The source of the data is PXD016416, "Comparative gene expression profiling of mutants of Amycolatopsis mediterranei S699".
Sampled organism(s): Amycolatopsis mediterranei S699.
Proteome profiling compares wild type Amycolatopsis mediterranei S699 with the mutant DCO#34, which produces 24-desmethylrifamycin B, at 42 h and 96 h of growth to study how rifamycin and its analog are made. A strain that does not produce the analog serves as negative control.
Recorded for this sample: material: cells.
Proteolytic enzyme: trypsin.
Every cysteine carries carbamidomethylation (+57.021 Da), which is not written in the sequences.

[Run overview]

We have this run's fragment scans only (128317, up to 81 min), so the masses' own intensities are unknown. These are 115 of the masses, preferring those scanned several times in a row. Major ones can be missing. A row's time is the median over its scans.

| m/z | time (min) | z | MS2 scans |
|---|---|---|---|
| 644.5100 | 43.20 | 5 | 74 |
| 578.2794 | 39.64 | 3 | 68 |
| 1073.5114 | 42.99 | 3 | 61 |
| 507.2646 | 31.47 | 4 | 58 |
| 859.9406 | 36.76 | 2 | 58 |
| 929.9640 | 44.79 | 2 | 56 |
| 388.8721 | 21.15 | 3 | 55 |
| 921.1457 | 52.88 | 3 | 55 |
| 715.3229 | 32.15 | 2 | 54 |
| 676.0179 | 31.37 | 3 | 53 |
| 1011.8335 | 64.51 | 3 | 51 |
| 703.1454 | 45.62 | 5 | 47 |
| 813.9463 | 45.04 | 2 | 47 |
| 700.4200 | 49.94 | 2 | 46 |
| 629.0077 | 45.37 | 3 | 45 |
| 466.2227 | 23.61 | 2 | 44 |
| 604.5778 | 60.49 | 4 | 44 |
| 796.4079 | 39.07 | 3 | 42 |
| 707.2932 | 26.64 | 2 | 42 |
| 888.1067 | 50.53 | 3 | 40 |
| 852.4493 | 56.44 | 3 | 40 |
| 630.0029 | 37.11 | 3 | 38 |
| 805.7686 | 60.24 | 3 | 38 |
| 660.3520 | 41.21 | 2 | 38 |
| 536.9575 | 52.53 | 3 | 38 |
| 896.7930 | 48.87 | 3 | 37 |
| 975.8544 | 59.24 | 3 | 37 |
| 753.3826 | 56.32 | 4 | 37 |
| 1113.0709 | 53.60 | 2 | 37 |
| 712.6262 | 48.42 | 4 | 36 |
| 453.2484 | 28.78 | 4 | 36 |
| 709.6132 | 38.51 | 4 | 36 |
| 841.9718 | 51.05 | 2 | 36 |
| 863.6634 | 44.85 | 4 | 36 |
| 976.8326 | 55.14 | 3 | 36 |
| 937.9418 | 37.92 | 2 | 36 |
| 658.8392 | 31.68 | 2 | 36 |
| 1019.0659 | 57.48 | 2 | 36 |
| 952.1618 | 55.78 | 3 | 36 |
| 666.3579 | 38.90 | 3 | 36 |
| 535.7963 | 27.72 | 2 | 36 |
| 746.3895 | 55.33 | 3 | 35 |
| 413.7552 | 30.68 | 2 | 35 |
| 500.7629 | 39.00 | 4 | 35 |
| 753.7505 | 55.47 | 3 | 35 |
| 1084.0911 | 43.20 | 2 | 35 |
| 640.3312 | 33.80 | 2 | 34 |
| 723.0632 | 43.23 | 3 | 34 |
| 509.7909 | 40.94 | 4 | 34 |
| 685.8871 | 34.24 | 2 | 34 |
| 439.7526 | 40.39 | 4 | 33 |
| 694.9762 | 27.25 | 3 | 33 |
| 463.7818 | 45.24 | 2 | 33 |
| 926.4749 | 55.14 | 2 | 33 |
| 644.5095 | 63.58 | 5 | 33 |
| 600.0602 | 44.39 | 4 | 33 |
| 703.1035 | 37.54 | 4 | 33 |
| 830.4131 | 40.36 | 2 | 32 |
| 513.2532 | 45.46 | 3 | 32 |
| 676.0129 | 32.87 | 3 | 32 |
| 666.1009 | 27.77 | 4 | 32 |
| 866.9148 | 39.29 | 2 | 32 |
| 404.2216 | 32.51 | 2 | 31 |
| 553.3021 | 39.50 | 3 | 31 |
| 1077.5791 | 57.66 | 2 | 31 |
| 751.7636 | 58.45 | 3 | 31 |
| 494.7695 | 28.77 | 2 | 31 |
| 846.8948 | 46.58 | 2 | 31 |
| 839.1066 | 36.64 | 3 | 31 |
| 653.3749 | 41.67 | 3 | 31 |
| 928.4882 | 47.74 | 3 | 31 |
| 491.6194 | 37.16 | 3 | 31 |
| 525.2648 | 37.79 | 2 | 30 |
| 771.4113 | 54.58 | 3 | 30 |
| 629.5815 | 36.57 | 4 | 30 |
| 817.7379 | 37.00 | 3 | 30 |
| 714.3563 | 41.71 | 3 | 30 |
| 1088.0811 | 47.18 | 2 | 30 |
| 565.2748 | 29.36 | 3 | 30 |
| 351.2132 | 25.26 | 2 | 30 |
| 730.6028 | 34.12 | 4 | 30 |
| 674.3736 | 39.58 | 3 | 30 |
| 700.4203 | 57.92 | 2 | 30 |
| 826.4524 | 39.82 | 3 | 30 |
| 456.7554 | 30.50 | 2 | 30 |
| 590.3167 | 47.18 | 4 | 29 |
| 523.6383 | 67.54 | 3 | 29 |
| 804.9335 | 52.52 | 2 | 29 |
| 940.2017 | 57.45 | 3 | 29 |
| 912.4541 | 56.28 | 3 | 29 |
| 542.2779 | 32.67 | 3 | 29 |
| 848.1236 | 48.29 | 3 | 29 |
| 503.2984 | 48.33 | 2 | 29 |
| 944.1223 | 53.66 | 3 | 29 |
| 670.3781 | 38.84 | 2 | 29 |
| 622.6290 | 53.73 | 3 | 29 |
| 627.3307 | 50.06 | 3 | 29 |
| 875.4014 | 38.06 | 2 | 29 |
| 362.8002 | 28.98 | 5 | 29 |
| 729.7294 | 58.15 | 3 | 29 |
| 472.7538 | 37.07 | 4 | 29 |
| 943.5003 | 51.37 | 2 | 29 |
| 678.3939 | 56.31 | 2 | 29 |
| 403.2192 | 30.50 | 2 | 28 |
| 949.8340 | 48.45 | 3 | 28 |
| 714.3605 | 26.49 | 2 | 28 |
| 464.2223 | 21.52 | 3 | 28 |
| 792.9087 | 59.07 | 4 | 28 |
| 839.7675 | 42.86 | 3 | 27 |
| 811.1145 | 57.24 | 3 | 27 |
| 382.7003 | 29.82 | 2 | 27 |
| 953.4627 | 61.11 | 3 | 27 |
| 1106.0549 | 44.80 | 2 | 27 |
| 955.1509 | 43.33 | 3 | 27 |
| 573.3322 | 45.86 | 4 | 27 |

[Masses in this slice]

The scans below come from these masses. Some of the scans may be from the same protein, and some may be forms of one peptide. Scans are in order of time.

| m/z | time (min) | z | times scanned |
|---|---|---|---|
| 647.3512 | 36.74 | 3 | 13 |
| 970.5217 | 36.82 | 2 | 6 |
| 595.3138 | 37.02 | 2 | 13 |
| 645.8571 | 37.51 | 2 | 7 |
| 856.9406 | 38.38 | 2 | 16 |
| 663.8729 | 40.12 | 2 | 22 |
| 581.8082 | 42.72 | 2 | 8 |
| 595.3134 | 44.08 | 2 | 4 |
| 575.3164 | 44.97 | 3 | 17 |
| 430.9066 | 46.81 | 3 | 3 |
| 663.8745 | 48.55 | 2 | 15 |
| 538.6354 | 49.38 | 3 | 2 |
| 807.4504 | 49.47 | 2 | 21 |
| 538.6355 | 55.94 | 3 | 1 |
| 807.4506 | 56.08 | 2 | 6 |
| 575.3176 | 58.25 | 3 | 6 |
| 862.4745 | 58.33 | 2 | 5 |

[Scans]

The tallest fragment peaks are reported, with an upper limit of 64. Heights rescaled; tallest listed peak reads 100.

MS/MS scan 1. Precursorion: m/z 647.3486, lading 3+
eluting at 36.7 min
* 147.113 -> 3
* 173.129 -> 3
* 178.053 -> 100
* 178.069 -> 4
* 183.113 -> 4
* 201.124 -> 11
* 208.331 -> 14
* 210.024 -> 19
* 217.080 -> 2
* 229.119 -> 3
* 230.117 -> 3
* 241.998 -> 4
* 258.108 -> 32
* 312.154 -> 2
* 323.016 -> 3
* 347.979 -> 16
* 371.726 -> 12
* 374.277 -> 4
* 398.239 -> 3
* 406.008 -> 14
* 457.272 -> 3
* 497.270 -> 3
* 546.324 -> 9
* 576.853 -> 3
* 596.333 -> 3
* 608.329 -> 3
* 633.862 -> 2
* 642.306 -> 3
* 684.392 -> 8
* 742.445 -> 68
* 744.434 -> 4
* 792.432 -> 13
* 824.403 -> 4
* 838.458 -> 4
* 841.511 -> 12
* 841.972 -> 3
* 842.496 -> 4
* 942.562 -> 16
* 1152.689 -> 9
Match: GAEVTDTGGPITVPVGDKVK - 0.99
Interpreted peaks:
147.113 y1
173.129 int. VT-CO
183.113 int. VT-H2O
201.124 int. VT
217.080 int. TD
229.119 int. EV
230.117 a3
258.108 b3
371.726 y7^2+
374.277 y3
497.270 int. PVGDK
546.324 y5
576.853 y11^2+
684.392 y14^2+
742.445 y7
792.432 y16^2+
841.511 y8
841.972 y17^2+
942.562 y9
1152.689 y11

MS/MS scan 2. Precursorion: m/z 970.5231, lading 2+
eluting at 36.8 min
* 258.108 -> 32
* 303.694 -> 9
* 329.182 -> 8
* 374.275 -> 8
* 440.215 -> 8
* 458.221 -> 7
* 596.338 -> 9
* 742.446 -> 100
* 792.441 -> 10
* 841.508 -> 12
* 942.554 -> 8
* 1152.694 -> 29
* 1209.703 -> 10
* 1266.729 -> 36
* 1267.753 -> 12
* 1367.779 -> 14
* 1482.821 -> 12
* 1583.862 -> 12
Same neutral mass as scan 1, at another charge and at about the same time. Recurring here: that scan's b3, y3, y7, y8, y9, y11 and y16^2+.
Match: GAEVTDTGGPITVPVGDKVK - 0.99
Interpreted peaks:
258.108 b3
374.275 y3
440.215 b5-H2O
458.221 b5
596.338 int. PVGDKV
742.446 y7
792.441 y16^2+
841.508 y8
942.554 y9
1152.694 y11
1209.703 y12
1266.729 y13
1367.779 y14
1482.821 y15
1583.862 y16

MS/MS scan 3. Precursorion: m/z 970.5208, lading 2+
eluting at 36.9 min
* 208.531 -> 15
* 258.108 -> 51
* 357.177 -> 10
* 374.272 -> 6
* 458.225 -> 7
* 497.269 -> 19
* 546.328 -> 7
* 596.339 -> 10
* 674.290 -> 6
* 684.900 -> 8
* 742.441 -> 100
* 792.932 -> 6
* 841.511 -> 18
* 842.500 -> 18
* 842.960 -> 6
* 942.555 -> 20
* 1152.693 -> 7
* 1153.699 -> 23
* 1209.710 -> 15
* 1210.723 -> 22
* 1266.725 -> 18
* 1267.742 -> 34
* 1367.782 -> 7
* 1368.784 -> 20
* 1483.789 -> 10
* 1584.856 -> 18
The same neutral mass as scan 1, in a different charge state and at about the same time. Shared peaks include that scan's b3, y3, y5, y7, y8, y9 and y11.
Match: GAEVTDTGGPITVPVGDKVK - 0.99
Interpreted peaks:
258.108 b3
357.177 b4
374.272 y3
458.225 b5
497.269 int. PVGDK
546.328 y5
596.339 int. PVGDKV
674.290 b7
742.441 y7
841.511 y8
942.555 y9
1152.693 y11
1209.710 y12
1210.723 y12 13C
1266.725 y13
1367.782 y14

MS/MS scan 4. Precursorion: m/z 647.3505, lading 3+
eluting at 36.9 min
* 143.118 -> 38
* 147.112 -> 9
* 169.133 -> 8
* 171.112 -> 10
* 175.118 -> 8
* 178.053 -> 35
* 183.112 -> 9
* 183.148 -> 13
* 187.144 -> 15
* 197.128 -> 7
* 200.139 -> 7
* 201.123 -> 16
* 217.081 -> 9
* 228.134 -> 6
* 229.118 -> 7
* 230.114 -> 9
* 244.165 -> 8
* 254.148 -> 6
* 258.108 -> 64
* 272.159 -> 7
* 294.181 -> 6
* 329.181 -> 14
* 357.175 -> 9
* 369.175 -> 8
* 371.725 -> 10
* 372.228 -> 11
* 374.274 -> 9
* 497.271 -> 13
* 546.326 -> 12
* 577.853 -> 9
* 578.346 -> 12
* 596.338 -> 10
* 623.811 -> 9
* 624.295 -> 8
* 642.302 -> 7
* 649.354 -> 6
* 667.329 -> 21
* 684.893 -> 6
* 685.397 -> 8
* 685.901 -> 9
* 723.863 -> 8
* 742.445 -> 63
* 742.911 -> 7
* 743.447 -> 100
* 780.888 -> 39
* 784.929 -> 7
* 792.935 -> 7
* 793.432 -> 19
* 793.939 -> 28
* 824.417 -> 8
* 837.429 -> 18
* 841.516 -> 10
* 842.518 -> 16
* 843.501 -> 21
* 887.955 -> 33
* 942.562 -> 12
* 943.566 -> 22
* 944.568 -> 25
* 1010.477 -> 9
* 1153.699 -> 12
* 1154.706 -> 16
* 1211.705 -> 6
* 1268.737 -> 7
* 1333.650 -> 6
The same neutral mass as scan 2, in a different charge state and at about the same time. Recurring here: that scan's b3, y3, y7, y8 and y9.
Match: GAEVTDTGGPITVPVGDKVK - 0.90
Interpreted peaks:
147.112 y1
230.114 a3
254.148 int. PVG
258.108 b3
329.181 a4
357.175 b4
369.175 int. PVGD
371.725 y7^2+
374.274 y3
497.271 int. PVGDK
546.326 y5
596.338 int. PVGDKV
742.445 y7
841.516 y8
942.562 y9

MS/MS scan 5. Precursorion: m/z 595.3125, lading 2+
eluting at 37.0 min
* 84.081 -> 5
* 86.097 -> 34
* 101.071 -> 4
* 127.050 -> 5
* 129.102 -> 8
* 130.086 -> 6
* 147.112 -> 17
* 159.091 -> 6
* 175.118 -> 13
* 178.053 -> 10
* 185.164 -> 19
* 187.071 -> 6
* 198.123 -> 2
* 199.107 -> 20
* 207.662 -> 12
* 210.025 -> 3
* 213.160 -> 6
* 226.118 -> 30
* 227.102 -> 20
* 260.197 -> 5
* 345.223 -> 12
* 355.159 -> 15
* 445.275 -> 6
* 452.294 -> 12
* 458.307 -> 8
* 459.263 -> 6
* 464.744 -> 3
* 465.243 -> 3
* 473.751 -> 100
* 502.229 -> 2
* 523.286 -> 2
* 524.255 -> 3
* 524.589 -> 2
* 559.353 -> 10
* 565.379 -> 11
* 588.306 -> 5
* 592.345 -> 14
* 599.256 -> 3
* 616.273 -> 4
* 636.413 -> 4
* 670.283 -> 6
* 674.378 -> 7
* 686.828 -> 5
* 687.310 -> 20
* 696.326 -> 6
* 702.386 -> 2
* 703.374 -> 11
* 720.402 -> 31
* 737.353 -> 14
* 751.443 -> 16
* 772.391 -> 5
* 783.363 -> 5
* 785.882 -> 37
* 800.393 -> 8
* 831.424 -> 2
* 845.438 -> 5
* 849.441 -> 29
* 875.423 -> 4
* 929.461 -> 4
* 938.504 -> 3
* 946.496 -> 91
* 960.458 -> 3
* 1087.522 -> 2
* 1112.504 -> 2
Match: GSVPEQFNALK - 0.99
Interpreted peaks:
84.081 K-NH3 immonium
86.097 L/I immonium
101.071 Q immonium
127.050 b2-H2O
129.102 y1-H2O
130.086 y1-NH3
147.112 y1
199.107 int. PE-CO
226.118 b3-H2O
227.102 int. PE
260.197 y2
355.159 int. PEQ
445.275 y4
464.744 y8-H2O^2+
465.243 y8-NH3^2+
473.751 y8^2+
502.229 int. PEQF
523.286 y9^2+
592.345 y5
616.273 int. PEQFN
687.310 int. PEQFNA
703.374 y6-NH3
720.402 y6
849.441 y7
929.461 y8-NH3
946.496 y8
Likely interfering peptide: RPVVIADADGNDTIAVR, charge 3, m/z 594.65; its peaks: y1 175.118, y3 345.223, b4 452.294, y4 458.307, y5 559.353, b5 565.379, b6 636.413, y6 674.378, b7 751.443

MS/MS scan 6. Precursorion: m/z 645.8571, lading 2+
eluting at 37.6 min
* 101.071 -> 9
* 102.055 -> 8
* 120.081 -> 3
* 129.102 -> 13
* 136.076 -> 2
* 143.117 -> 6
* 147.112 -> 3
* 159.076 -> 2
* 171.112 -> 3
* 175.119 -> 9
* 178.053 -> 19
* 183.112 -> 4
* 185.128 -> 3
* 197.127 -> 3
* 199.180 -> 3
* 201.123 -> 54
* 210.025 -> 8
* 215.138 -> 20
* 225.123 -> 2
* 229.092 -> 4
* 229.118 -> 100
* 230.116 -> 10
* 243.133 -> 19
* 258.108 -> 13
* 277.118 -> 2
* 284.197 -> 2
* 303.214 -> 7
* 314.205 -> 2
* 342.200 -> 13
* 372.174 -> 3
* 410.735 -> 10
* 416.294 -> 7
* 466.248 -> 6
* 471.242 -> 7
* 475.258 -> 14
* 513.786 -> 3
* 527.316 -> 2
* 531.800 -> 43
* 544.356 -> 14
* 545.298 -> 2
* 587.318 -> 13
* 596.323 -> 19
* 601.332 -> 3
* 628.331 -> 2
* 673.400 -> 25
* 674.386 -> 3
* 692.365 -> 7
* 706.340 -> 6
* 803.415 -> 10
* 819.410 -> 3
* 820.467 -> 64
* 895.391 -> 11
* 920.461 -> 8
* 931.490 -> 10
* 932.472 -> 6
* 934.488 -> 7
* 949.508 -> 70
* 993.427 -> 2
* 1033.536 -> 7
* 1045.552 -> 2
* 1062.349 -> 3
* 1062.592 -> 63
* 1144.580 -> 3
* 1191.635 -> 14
Match: VEIEFEQLRK - 0.99
Interpreted peaks:
101.071 Q immonium
102.055 E immonium
120.081 F immonium
129.102 y1-H2O
147.112 y1
201.123 a2
215.138 int. EI-CO
225.123 int. EI-H2O
229.118 b2
243.133 int. EI
258.108 int. EQ
277.118 int. EF
303.214 y2
314.205 a3
342.200 b3
372.174 int. EIE
410.735 y6^2+
416.294 y3
466.248 y7-H2O^2+
471.242 b4
475.258 y7^2+
531.800 y8^2+
544.356 y4
587.318 y9-H2O^2+
596.323 y9^2+
673.400 y5
820.467 y6
931.490 y7-H2O
932.472 y7-NH3
949.508 y7
1045.552 y8-NH3
1062.592 y8
1144.580 b9
1191.635 y9

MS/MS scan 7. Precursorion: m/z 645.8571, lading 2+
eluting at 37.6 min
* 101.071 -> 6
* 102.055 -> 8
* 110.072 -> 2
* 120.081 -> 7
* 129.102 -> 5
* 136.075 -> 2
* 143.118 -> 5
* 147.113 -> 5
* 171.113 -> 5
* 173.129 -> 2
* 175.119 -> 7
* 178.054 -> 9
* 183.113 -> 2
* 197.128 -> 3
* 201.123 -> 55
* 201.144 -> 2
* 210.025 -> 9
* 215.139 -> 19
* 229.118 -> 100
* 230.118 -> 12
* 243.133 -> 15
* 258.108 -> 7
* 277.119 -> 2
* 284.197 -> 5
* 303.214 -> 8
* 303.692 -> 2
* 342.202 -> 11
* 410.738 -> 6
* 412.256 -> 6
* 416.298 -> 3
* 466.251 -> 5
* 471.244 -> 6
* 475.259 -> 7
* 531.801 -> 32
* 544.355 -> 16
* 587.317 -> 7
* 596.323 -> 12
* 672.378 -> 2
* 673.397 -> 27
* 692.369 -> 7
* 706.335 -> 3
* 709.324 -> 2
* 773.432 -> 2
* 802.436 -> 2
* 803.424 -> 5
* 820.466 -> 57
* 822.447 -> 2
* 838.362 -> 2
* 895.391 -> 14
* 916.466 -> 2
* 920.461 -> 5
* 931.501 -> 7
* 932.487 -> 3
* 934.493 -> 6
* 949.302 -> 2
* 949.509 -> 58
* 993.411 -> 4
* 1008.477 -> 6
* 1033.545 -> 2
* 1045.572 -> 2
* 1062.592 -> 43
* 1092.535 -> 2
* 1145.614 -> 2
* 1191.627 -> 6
The same precursor as scan 6 and at about the same time. Shared peaks include that scan's y6, y6^2+, y7, y7^2+, y8, y8^2+, y9 and y9^2+.
Match: VEIEFEQLRK - 0.99
Interpreted peaks:
101.071 Q immonium
102.055 E immonium
120.081 F immonium
129.102 y1-H2O
147.113 y1
201.123 a2
215.139 int. EI-CO
229.118 b2
243.133 int. EI
258.108 int. EQ
277.119 int. EF
303.214 y2
342.202 b3
410.738 y6^2+
416.298 y3
466.251 y7-H2O^2+
471.244 b4
475.259 y7^2+
531.801 y8^2+
544.355 y4
587.317 y9-H2O^2+
596.323 y9^2+
673.397 y5
820.466 y6
931.501 y7-H2O
932.487 y7-NH3
949.509 y7
1045.572 y8-NH3
1062.592 y8
1191.627 y9

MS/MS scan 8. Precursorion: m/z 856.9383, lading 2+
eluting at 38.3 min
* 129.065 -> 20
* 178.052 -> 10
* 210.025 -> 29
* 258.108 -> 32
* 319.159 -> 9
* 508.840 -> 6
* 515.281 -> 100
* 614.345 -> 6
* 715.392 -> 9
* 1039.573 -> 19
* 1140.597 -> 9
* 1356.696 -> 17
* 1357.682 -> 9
Compared with scan 1, this peptide measures about 227.16 Da lighter. Shared peaks include scan 1's b3. Shifted by that mass: scan 1's y5 to 319.159 (y3 here), y7 to 515.281 (y5 here), y8 to 614.345 (y6 here), y9 to 715.392 (y7 here).
Match: GAEVTDTGGPITVPVGDK - 0.90
Interpreted peaks:
129.065 b2
258.108 b3
319.159 y3
515.281 y5
614.345 y6
715.392 y7
1039.573 y11
1356.696 y14

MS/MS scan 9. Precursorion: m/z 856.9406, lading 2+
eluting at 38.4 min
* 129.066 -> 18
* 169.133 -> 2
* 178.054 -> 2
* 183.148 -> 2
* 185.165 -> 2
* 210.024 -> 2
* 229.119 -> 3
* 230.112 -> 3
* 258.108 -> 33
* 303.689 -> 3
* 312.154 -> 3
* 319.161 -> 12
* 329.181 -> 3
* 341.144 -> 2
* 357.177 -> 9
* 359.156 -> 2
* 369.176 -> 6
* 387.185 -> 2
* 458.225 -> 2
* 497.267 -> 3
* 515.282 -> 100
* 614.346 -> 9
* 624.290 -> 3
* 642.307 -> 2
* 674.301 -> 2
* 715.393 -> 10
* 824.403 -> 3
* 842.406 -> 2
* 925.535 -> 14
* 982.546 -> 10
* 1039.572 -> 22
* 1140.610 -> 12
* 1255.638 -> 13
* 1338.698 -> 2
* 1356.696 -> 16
Same precursor as scan 8 and at about the same time. The peaks in common include that scan's b2, b3, y3, y5, y6, y7, y11 and y14.
Match: GAEVTDTGGPITVPVGDK - 0.99
Interpreted peaks:
129.066 b2
229.119 int. EV
230.112 a3
258.108 b3
319.161 y3
329.181 a4
357.177 b4
369.176 int. PVGD
458.225 b5
497.267 y5-H2O
515.282 y5
614.346 y6
674.301 b7
715.393 y7
925.535 y9
982.546 y10
1039.572 y11
1140.610 y12
1255.638 y13
1338.698 y14-H2O
1356.696 y14

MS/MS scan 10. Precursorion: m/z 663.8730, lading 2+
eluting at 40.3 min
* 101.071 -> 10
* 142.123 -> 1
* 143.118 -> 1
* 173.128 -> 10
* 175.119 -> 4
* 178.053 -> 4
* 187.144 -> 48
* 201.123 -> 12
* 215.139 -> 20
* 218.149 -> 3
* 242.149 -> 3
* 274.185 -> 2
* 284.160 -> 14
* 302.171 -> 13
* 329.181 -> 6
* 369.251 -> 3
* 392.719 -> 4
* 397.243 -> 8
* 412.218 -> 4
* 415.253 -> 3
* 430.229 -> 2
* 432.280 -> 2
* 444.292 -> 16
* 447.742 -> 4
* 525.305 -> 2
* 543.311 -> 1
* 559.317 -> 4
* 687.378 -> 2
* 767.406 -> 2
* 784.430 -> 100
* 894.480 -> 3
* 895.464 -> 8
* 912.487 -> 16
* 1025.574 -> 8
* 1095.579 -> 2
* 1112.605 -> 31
Match: TISLQPQDGLVR - 0.99
Interpreted peaks:
101.071 Q immonium
173.128 int. IS-CO
175.119 y1
187.144 a2
201.123 int. IS
215.139 b2
242.149 int. LQ
274.185 y2
284.160 b3-H2O
302.171 b3
329.181 int. SLQ
392.719 y7^2+
397.243 b4-H2O
415.253 b4
444.292 y4
447.742 y8-H2O^2+
525.305 b5-H2O
543.311 b5
559.317 y5
687.378 y6
767.406 y7-NH3
784.430 y7
894.480 y8-H2O
895.464 y8-NH3
912.487 y8
1025.574 y9
1095.579 y10-NH3
1112.605 y10

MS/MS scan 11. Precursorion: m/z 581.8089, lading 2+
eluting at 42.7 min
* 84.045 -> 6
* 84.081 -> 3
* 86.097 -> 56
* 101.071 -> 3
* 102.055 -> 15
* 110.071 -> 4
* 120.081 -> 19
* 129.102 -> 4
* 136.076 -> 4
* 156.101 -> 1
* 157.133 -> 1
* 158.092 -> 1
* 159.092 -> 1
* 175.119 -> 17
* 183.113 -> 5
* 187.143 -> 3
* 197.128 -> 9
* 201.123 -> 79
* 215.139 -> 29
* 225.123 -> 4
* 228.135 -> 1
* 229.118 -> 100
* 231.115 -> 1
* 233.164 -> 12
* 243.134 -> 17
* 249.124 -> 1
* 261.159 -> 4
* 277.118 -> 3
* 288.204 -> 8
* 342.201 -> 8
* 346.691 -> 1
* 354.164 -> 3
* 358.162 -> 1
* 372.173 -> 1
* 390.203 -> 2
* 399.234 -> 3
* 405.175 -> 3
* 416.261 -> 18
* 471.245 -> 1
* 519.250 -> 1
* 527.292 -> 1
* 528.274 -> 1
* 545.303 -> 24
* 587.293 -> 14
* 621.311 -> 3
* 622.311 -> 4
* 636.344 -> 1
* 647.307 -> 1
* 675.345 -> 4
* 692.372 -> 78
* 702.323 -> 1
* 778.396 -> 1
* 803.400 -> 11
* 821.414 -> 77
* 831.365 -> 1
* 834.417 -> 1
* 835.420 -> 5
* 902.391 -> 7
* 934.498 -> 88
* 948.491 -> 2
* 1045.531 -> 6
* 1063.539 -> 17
Relative to scan 6, the neutral mass is about 128.10 Da lighter. Shared peaks include scan 6's b2, b3 and b4. Shifted by that mass: scan 6's y2 to 175.119 (y1 here), y3 to 288.204 (y2 here), y4 to 416.261 (y3 here), y5 to 545.303 (y4 here), y6 to 692.372 (y5 here).
Match: VEIEFEQLR - 0.99
Interpreted peaks:
84.045 E-H2O immonium
86.097 L/I immonium
101.071 Q immonium
102.055 E immonium
120.081 F immonium
158.092 y1-NH3
175.119 y1
201.123 a2
215.139 int. EI-CO
225.123 int. EI-H2O
229.118 b2
243.134 int. EI
249.124 int. EF-CO
277.118 int. EF
288.204 y2
342.201 b3
346.691 y5^2+
354.164 int. EIE-H2O
372.173 int. EIE
390.203 int. IEF
399.234 y3-NH3
405.175 int. FEQ
416.261 y3
471.245 b4
527.292 y4-H2O
528.274 y4-NH3
545.303 y4
675.345 y5-NH3
692.372 y5
803.400 y6-H2O
821.414 y6
934.498 y7
1045.531 y8-H2O
1063.539 y8

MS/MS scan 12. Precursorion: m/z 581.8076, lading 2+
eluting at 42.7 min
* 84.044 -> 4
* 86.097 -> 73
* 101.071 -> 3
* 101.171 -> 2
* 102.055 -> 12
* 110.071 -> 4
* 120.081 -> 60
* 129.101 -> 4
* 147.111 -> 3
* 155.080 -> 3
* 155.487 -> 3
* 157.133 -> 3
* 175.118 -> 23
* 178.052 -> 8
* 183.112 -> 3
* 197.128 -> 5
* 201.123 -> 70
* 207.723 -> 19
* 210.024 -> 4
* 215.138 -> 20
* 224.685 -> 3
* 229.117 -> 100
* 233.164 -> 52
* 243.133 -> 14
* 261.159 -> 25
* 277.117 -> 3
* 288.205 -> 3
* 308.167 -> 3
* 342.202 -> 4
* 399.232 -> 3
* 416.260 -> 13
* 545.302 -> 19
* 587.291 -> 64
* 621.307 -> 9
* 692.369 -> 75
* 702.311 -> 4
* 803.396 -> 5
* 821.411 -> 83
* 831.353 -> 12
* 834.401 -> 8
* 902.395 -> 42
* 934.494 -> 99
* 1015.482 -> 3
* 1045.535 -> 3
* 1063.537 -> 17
The same precursor as scan 11 and at about the same time. Shared peaks include that scan's y1, y2, y3, y4, y5, y6, y7 and y8.
Match: VEIEFEQLR - 0.99
Interpreted peaks:
84.044 E-H2O immonium
86.097 L/I immonium
101.071 Q immonium
102.055 E immonium
120.081 F immonium
175.118 y1
201.123 a2
215.138 int. EI-CO
229.117 b2
243.133 int. EI
277.117 int. EF
288.205 y2
342.202 b3
399.232 y3-NH3
416.260 y3
545.302 y4
692.369 y5
803.396 y6-H2O
821.411 y6
934.494 y7
1045.535 y8-H2O
1063.537 y8

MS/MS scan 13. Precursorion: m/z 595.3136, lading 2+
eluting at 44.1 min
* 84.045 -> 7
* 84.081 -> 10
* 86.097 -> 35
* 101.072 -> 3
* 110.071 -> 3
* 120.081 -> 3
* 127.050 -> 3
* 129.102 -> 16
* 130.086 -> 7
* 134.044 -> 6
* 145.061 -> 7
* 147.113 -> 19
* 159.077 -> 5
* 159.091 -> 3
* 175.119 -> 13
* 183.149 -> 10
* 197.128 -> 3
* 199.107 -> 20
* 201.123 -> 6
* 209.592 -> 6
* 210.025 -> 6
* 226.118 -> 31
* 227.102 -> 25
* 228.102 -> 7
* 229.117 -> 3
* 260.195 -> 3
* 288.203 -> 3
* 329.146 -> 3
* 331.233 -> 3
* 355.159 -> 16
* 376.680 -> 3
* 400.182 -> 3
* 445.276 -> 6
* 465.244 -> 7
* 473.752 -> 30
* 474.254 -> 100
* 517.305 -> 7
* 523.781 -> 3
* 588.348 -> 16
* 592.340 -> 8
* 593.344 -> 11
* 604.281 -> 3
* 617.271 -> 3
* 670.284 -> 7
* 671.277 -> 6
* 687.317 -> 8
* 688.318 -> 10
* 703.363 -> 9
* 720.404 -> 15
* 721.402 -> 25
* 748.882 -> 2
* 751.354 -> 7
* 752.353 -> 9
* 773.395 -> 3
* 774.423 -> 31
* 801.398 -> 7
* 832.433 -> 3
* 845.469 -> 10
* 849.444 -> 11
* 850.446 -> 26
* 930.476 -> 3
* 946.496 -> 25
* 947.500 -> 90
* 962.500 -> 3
Same precursor as scan 5, but 7 min later. Shared peaks include that scan's y1, y2, y4, y5, y6, y7, y8 and y8^2+.
Match: GSVPEQFNALK - 0.99
Interpreted peaks:
84.045 E-H2O immonium
84.081 K-NH3 immonium
86.097 L/I immonium
101.072 Q immonium
120.081 F immonium
127.050 b2-H2O
129.102 y1-H2O
130.086 y1-NH3
145.061 b2
147.113 y1
226.118 b3-H2O
260.195 y2
331.233 y3
355.159 int. PEQ
445.276 y4
465.244 y8-NH3^2+
473.752 y8^2+
592.340 y5
720.404 y6
849.444 y7
946.496 y8

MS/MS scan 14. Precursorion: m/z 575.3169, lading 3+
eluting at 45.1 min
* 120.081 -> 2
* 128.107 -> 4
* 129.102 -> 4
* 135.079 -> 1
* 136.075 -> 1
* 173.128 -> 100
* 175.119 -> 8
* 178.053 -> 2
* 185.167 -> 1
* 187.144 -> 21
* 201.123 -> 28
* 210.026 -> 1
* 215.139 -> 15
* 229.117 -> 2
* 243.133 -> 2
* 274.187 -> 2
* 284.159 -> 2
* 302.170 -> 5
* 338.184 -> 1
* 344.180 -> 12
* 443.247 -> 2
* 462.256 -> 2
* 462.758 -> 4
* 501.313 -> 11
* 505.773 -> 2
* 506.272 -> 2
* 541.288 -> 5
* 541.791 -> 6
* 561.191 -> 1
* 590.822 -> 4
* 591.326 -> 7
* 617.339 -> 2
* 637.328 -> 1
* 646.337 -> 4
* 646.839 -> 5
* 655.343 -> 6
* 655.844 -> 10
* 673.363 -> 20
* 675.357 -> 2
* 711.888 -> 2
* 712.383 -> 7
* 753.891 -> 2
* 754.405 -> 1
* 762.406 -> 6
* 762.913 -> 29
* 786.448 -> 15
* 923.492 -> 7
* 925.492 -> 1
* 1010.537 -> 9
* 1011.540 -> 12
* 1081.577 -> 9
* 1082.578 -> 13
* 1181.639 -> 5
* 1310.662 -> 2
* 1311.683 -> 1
Match: TVTLEVASHLGDNLVR - 0.99
Interpreted peaks:
173.128 a2
175.119 y1
187.144 int. TL-CO
201.123 b2
215.139 int. TL
229.117 int. EV
243.133 int. LE
274.187 y2
284.159 b3-H2O
302.170 b3
338.184 int. SHL
344.180 int. TLE
443.247 int. VTLE
462.256 y8^2+
501.313 y4
505.773 y9^2+
506.272 y9^2+ 13C
541.288 y10^2+
541.791 y10^2+ 13C
590.822 y11^2+
646.337 y12-H2O^2+
646.839 y12-NH3^2+
655.343 y12^2+
673.363 y6
711.888 y13^2+
753.891 y14-NH3^2+
762.406 y14^2+
786.448 y7
923.492 y8
1010.537 y9
1081.577 y10

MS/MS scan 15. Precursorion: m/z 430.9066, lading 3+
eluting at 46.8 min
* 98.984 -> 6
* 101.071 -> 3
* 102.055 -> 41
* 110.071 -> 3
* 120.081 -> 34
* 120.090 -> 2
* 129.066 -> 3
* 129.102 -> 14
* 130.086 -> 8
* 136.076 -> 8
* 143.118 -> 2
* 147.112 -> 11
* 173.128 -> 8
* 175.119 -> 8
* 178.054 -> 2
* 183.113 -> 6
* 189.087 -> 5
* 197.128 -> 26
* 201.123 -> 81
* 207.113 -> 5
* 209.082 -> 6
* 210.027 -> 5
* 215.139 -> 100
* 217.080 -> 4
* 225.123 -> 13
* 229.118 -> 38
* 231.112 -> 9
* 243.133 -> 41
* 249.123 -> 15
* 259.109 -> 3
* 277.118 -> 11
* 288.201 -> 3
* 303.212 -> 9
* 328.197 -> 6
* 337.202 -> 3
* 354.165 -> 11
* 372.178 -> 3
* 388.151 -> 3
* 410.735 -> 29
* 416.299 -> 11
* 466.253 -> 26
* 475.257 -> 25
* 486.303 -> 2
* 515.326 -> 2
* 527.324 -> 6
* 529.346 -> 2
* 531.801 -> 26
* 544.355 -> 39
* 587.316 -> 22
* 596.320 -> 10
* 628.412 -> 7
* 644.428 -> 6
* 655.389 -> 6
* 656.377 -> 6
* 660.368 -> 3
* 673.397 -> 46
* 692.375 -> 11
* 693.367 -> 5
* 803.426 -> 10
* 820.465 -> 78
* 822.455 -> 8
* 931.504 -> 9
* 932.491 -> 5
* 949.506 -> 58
Same neutral mass as scan 6, in a different charge state, but 9 min later. Recurring here: scan 6's y4, y5, y6, y6^2+, y7, y7^2+, y8^2+ and y9^2+.
Match: VEIEFEQLRK - 0.99
Interpreted peaks:
101.071 Q immonium
102.055 E immonium
120.081 F immonium
129.102 y1-H2O
130.086 y1-NH3
147.112 y1
201.123 a2
215.139 int. EI-CO
225.123 int. EI-H2O
229.118 b2
243.133 int. EI
249.123 int. EF-CO
259.109 int. EF-H2O
277.118 int. EF
303.212 y2
328.197 y5-H2O^2+
337.202 y5^2+
354.165 int. EIE-H2O
372.178 int. EIE
410.735 y6^2+
416.299 y3
466.253 y7-H2O^2+
475.257 y7^2+
527.324 y4-NH3
531.801 y8^2+
544.355 y4
587.316 y9-H2O^2+
596.320 y9^2+
655.389 y5-H2O
656.377 y5-NH3
673.397 y5
820.465 y6
931.504 y7-H2O
949.506 y7

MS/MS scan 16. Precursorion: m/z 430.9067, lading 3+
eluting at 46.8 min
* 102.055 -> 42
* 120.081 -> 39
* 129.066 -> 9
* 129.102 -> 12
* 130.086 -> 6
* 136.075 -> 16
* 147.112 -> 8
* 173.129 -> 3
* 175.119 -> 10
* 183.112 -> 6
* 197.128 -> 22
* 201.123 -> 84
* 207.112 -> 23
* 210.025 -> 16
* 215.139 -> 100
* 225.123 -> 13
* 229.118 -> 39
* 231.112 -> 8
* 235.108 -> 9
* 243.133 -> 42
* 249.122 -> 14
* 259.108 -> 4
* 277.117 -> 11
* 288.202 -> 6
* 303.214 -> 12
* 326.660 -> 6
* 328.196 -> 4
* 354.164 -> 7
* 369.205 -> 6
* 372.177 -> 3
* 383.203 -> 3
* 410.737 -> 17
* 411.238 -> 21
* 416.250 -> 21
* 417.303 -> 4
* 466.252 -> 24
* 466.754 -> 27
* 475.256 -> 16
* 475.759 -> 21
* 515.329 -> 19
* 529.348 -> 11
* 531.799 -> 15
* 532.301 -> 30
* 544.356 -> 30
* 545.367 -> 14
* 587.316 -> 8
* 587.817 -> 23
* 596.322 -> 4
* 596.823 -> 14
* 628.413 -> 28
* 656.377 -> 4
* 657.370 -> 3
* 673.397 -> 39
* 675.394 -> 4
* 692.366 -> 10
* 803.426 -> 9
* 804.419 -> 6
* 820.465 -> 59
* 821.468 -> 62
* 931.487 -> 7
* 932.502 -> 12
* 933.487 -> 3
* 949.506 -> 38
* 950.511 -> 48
The same precursor as scan 15 and at about the same time. The peaks in common include scan 15's y4, y5, y6, y6^2+, y7, y7^2+, y8^2+ and y9^2+.
Match: VEIEFEQLRK - 0.99
Interpreted peaks:
102.055 E immonium
120.081 F immonium
129.102 y1-H2O
130.086 y1-NH3
147.112 y1
201.123 a2
215.139 int. EI-CO
225.123 int. EI-H2O
229.118 b2
243.133 int. EI
249.122 int. EF-CO
259.108 int. EF-H2O
277.117 int. EF
303.214 y2
328.196 y5-H2O^2+
354.164 int. EIE-H2O
372.177 int. EIE
410.737 y6^2+
466.252 y7-H2O^2+
466.754 y7-H2O^2+ 13C
475.256 y7^2+
531.799 y8^2+
544.356 y4
587.316 y9-H2O^2+
596.322 y9^2+
656.377 y5-NH3
673.397 y5
820.465 y6
821.468 y6 13C
949.506 y7

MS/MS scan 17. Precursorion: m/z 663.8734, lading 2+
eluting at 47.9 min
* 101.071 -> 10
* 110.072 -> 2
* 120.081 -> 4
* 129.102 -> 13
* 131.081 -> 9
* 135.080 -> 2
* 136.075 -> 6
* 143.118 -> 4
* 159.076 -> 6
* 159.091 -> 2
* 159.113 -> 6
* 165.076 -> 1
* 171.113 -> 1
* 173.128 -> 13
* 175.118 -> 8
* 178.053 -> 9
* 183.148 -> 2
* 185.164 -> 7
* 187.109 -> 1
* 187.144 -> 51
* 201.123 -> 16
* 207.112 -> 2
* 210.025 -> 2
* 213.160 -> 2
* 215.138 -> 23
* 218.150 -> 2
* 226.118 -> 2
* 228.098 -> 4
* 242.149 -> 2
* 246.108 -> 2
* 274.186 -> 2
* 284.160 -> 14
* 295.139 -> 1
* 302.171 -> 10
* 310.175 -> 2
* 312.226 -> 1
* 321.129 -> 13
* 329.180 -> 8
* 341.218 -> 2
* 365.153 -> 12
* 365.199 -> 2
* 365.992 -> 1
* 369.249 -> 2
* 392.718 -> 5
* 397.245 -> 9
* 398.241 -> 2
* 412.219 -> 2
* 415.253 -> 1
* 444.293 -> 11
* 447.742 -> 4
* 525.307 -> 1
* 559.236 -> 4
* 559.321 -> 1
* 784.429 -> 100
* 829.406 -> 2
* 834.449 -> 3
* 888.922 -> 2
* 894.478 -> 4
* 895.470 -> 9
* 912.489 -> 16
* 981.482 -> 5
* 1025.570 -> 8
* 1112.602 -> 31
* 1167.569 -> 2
Same precursor as scan 10, but 8 min later. Recurring here: that scan's y2, y4, y5, y7, y7^2+, y8, y9 and y10.
Match: TISLQPQDGLVR - 0.99
Interpreted peaks:
101.071 Q immonium
143.118 int. GL-CO
171.113 int. GL
173.128 int. IS-CO
175.118 y1
185.164 int. LV-CO
187.144 a2
201.123 int. IS
213.160 int. LV
215.138 b2
226.118 int. QP
242.149 int. LQ
274.186 y2
284.160 b3-H2O
302.171 b3
329.180 int. SLQ
392.718 y7^2+
397.245 b4-H2O
415.253 b4
444.293 y4
447.742 y8-H2O^2+
525.307 b5-H2O
559.321 y5
784.429 y7
894.478 y8-H2O
912.489 y8
1025.570 y9
1112.602 y10

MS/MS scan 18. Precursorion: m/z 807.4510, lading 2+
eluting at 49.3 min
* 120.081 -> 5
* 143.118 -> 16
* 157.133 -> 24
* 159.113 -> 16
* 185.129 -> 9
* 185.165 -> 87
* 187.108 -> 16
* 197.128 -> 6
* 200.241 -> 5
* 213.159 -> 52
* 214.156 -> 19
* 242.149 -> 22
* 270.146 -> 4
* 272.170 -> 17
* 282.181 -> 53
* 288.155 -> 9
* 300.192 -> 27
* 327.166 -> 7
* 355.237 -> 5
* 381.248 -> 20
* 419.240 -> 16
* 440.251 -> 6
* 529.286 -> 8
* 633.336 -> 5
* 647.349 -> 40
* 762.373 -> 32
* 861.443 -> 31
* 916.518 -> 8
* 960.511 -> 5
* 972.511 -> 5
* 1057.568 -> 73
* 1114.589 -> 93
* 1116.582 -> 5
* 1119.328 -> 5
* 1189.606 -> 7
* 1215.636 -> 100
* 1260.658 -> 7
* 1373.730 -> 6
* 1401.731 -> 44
Match: IVSVTGPVVDVEFPR - 0.99
Interpreted peaks:
120.081 F immonium
159.113 int. VS-CO
185.165 a2
187.108 int. VS
197.128 int. PV
213.159 b2
270.146 int. SVT-H2O
272.170 y2
282.181 b3-H2O
288.155 int. SVT
300.192 b3
381.248 b4-H2O
419.240 y3
529.286 y9^2+
647.349 y5
762.373 y6
861.443 y7
960.511 y8
1057.568 y9
1114.589 y10
1215.636 y11
1401.731 y13

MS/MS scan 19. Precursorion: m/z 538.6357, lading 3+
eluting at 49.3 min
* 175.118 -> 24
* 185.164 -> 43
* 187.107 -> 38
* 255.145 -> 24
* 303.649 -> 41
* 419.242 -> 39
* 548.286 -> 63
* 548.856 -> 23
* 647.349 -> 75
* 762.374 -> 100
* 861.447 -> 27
The same neutral mass as scan 18, at another charge and at about the same time. Shared peaks include scan 18's y3, y5, y6 and y7.
Match: IVSVTGPVVDVEFPR - 0.90
Interpreted peaks:
175.118 y1
185.164 a2
187.107 int. VS
255.145 y2-NH3
419.242 y3
548.286 y4
647.349 y5
762.374 y6
861.447 y7

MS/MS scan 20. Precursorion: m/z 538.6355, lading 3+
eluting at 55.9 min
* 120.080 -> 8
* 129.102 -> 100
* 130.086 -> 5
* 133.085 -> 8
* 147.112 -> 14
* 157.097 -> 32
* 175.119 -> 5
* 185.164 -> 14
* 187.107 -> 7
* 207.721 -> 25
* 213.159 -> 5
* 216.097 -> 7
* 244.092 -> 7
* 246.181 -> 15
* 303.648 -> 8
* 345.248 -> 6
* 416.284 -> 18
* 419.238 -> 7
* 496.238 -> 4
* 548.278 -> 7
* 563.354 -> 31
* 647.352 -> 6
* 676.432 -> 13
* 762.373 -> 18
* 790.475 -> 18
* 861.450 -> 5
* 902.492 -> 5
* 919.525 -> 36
Same precursor as scan 19, but 7 min later. Shared peaks include scan 19's y1, y3, y4, y5, y6 and y7.
Match: IVSVTGPVVDVEFPR - 0.99
Interpreted peaks:
120.080 F immonium
175.119 y1
185.164 a2
213.159 b2
419.238 y3
548.278 y4
647.352 y5
762.373 y6
861.450 y7

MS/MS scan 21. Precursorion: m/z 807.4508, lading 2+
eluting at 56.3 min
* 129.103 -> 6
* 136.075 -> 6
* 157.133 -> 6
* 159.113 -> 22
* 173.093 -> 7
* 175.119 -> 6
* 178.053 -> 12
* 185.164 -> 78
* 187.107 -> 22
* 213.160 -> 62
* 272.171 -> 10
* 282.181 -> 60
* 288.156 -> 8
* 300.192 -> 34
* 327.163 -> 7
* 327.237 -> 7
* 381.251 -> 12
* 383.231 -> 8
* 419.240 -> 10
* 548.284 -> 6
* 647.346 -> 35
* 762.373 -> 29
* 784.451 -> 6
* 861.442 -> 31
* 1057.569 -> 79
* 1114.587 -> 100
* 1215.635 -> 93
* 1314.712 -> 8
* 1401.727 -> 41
The same precursor as scan 18, but 7 min later. The peaks in common include scan 18's y3, y5, y6, y7, y9, y10, y11 and y13.
Match: IVSVTGPVVDVEFPR - 0.99
Interpreted peaks:
159.113 int. VS-CO
175.119 y1
185.164 a2
187.107 int. VS
213.160 b2
272.171 y2
282.181 b3-H2O
288.156 int. SVT
300.192 b3
381.251 b4-H2O
419.240 y3
548.284 y4
647.346 y5
762.373 y6
861.442 y7
1057.569 y9
1114.587 y10
1215.635 y11
1314.712 y12
1401.727 y13

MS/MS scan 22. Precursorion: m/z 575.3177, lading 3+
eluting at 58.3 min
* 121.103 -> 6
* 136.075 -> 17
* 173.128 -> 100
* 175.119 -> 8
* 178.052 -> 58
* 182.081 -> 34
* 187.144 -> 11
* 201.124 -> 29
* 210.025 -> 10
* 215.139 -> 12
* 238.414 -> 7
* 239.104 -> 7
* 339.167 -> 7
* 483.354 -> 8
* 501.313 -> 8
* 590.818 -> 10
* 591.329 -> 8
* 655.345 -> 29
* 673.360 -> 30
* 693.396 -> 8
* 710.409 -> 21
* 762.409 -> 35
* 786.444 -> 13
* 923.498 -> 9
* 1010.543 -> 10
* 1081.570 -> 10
Same precursor as scan 14, but 13 min later. Recurring here: scan 14's y6, y7, y8, y9, y10, y11^2+, y12^2+ and y14^2+.
Match: TVTLEVASHLGDNLVR - 0.99
Interpreted peaks:
173.128 a2
175.119 y1
187.144 int. TL-CO
201.124 b2
215.139 int. TL
501.313 y4
590.818 y11^2+
655.345 y12^2+
673.360 y6
762.409 y14^2+
786.444 y7
923.498 y8
1010.543 y9
1081.570 y10

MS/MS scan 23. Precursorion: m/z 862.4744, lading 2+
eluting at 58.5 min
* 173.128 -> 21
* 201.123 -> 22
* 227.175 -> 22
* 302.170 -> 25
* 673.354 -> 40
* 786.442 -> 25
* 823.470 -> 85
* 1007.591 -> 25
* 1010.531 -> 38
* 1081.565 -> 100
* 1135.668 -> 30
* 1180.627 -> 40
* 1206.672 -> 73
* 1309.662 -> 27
The same neutral mass as scan 22, in a different charge state and at about the same time. Shared peaks include that scan's b2, y6, y7, y9 and y10.
Match: TVTLEVASHLGDNLVR - 0.99
Interpreted peaks:
173.128 a2
201.123 b2
302.170 b3
673.354 y6
786.442 y7
1010.531 y9
1081.565 y10
1180.627 y11
1309.662 y12

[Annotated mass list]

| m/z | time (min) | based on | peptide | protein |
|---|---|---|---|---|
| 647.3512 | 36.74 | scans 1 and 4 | GAEVTDTGGPITVPVGDKVK | atpD |
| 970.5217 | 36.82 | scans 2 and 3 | GAEVTDTGGPITVPVGDKVK | atpD |
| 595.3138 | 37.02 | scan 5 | GSVPEQFNALK | atpD |
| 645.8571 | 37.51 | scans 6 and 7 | VEIEFEQLRK | atpD |
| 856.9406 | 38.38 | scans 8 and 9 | GAEVTDTGGPITVPVGDK | atpD |
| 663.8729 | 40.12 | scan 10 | TISLQPQDGLVR | atpD |
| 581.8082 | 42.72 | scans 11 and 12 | VEIEFEQLR | atpD |
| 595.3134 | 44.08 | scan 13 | GSVPEQFNALK | atpD |
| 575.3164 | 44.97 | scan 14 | TVTLEVASHLGDNLVR | atpD |
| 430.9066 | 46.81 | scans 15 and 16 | VEIEFEQLRK | atpD |
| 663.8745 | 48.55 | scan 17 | TISLQPQDGLVR | atpD |
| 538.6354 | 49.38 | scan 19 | IVSVTGPVVDVEFPR | atpD |
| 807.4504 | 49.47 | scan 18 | IVSVTGPVVDVEFPR | atpD |
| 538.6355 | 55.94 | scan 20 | IVSVTGPVVDVEFPR | atpD |
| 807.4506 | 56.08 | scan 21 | IVSVTGPVVDVEFPR | atpD |
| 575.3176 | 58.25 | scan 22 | TVTLEVASHLGDNLVR | atpD |
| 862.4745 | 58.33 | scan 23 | TVTLEVASHLGDNLVR | atpD |

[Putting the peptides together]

- Scans 1, 2, 3, 4, 5, 6, 7, 8, 9, 10, 11, 12, 13, 14, 15, 16, 17, 18, 19, 20, 21, 22 and 23: 8 peptides of ATP synthase subunit beta (atpD, A0A9R0UD36). These scans cover residues 13-96 of its 475 residues.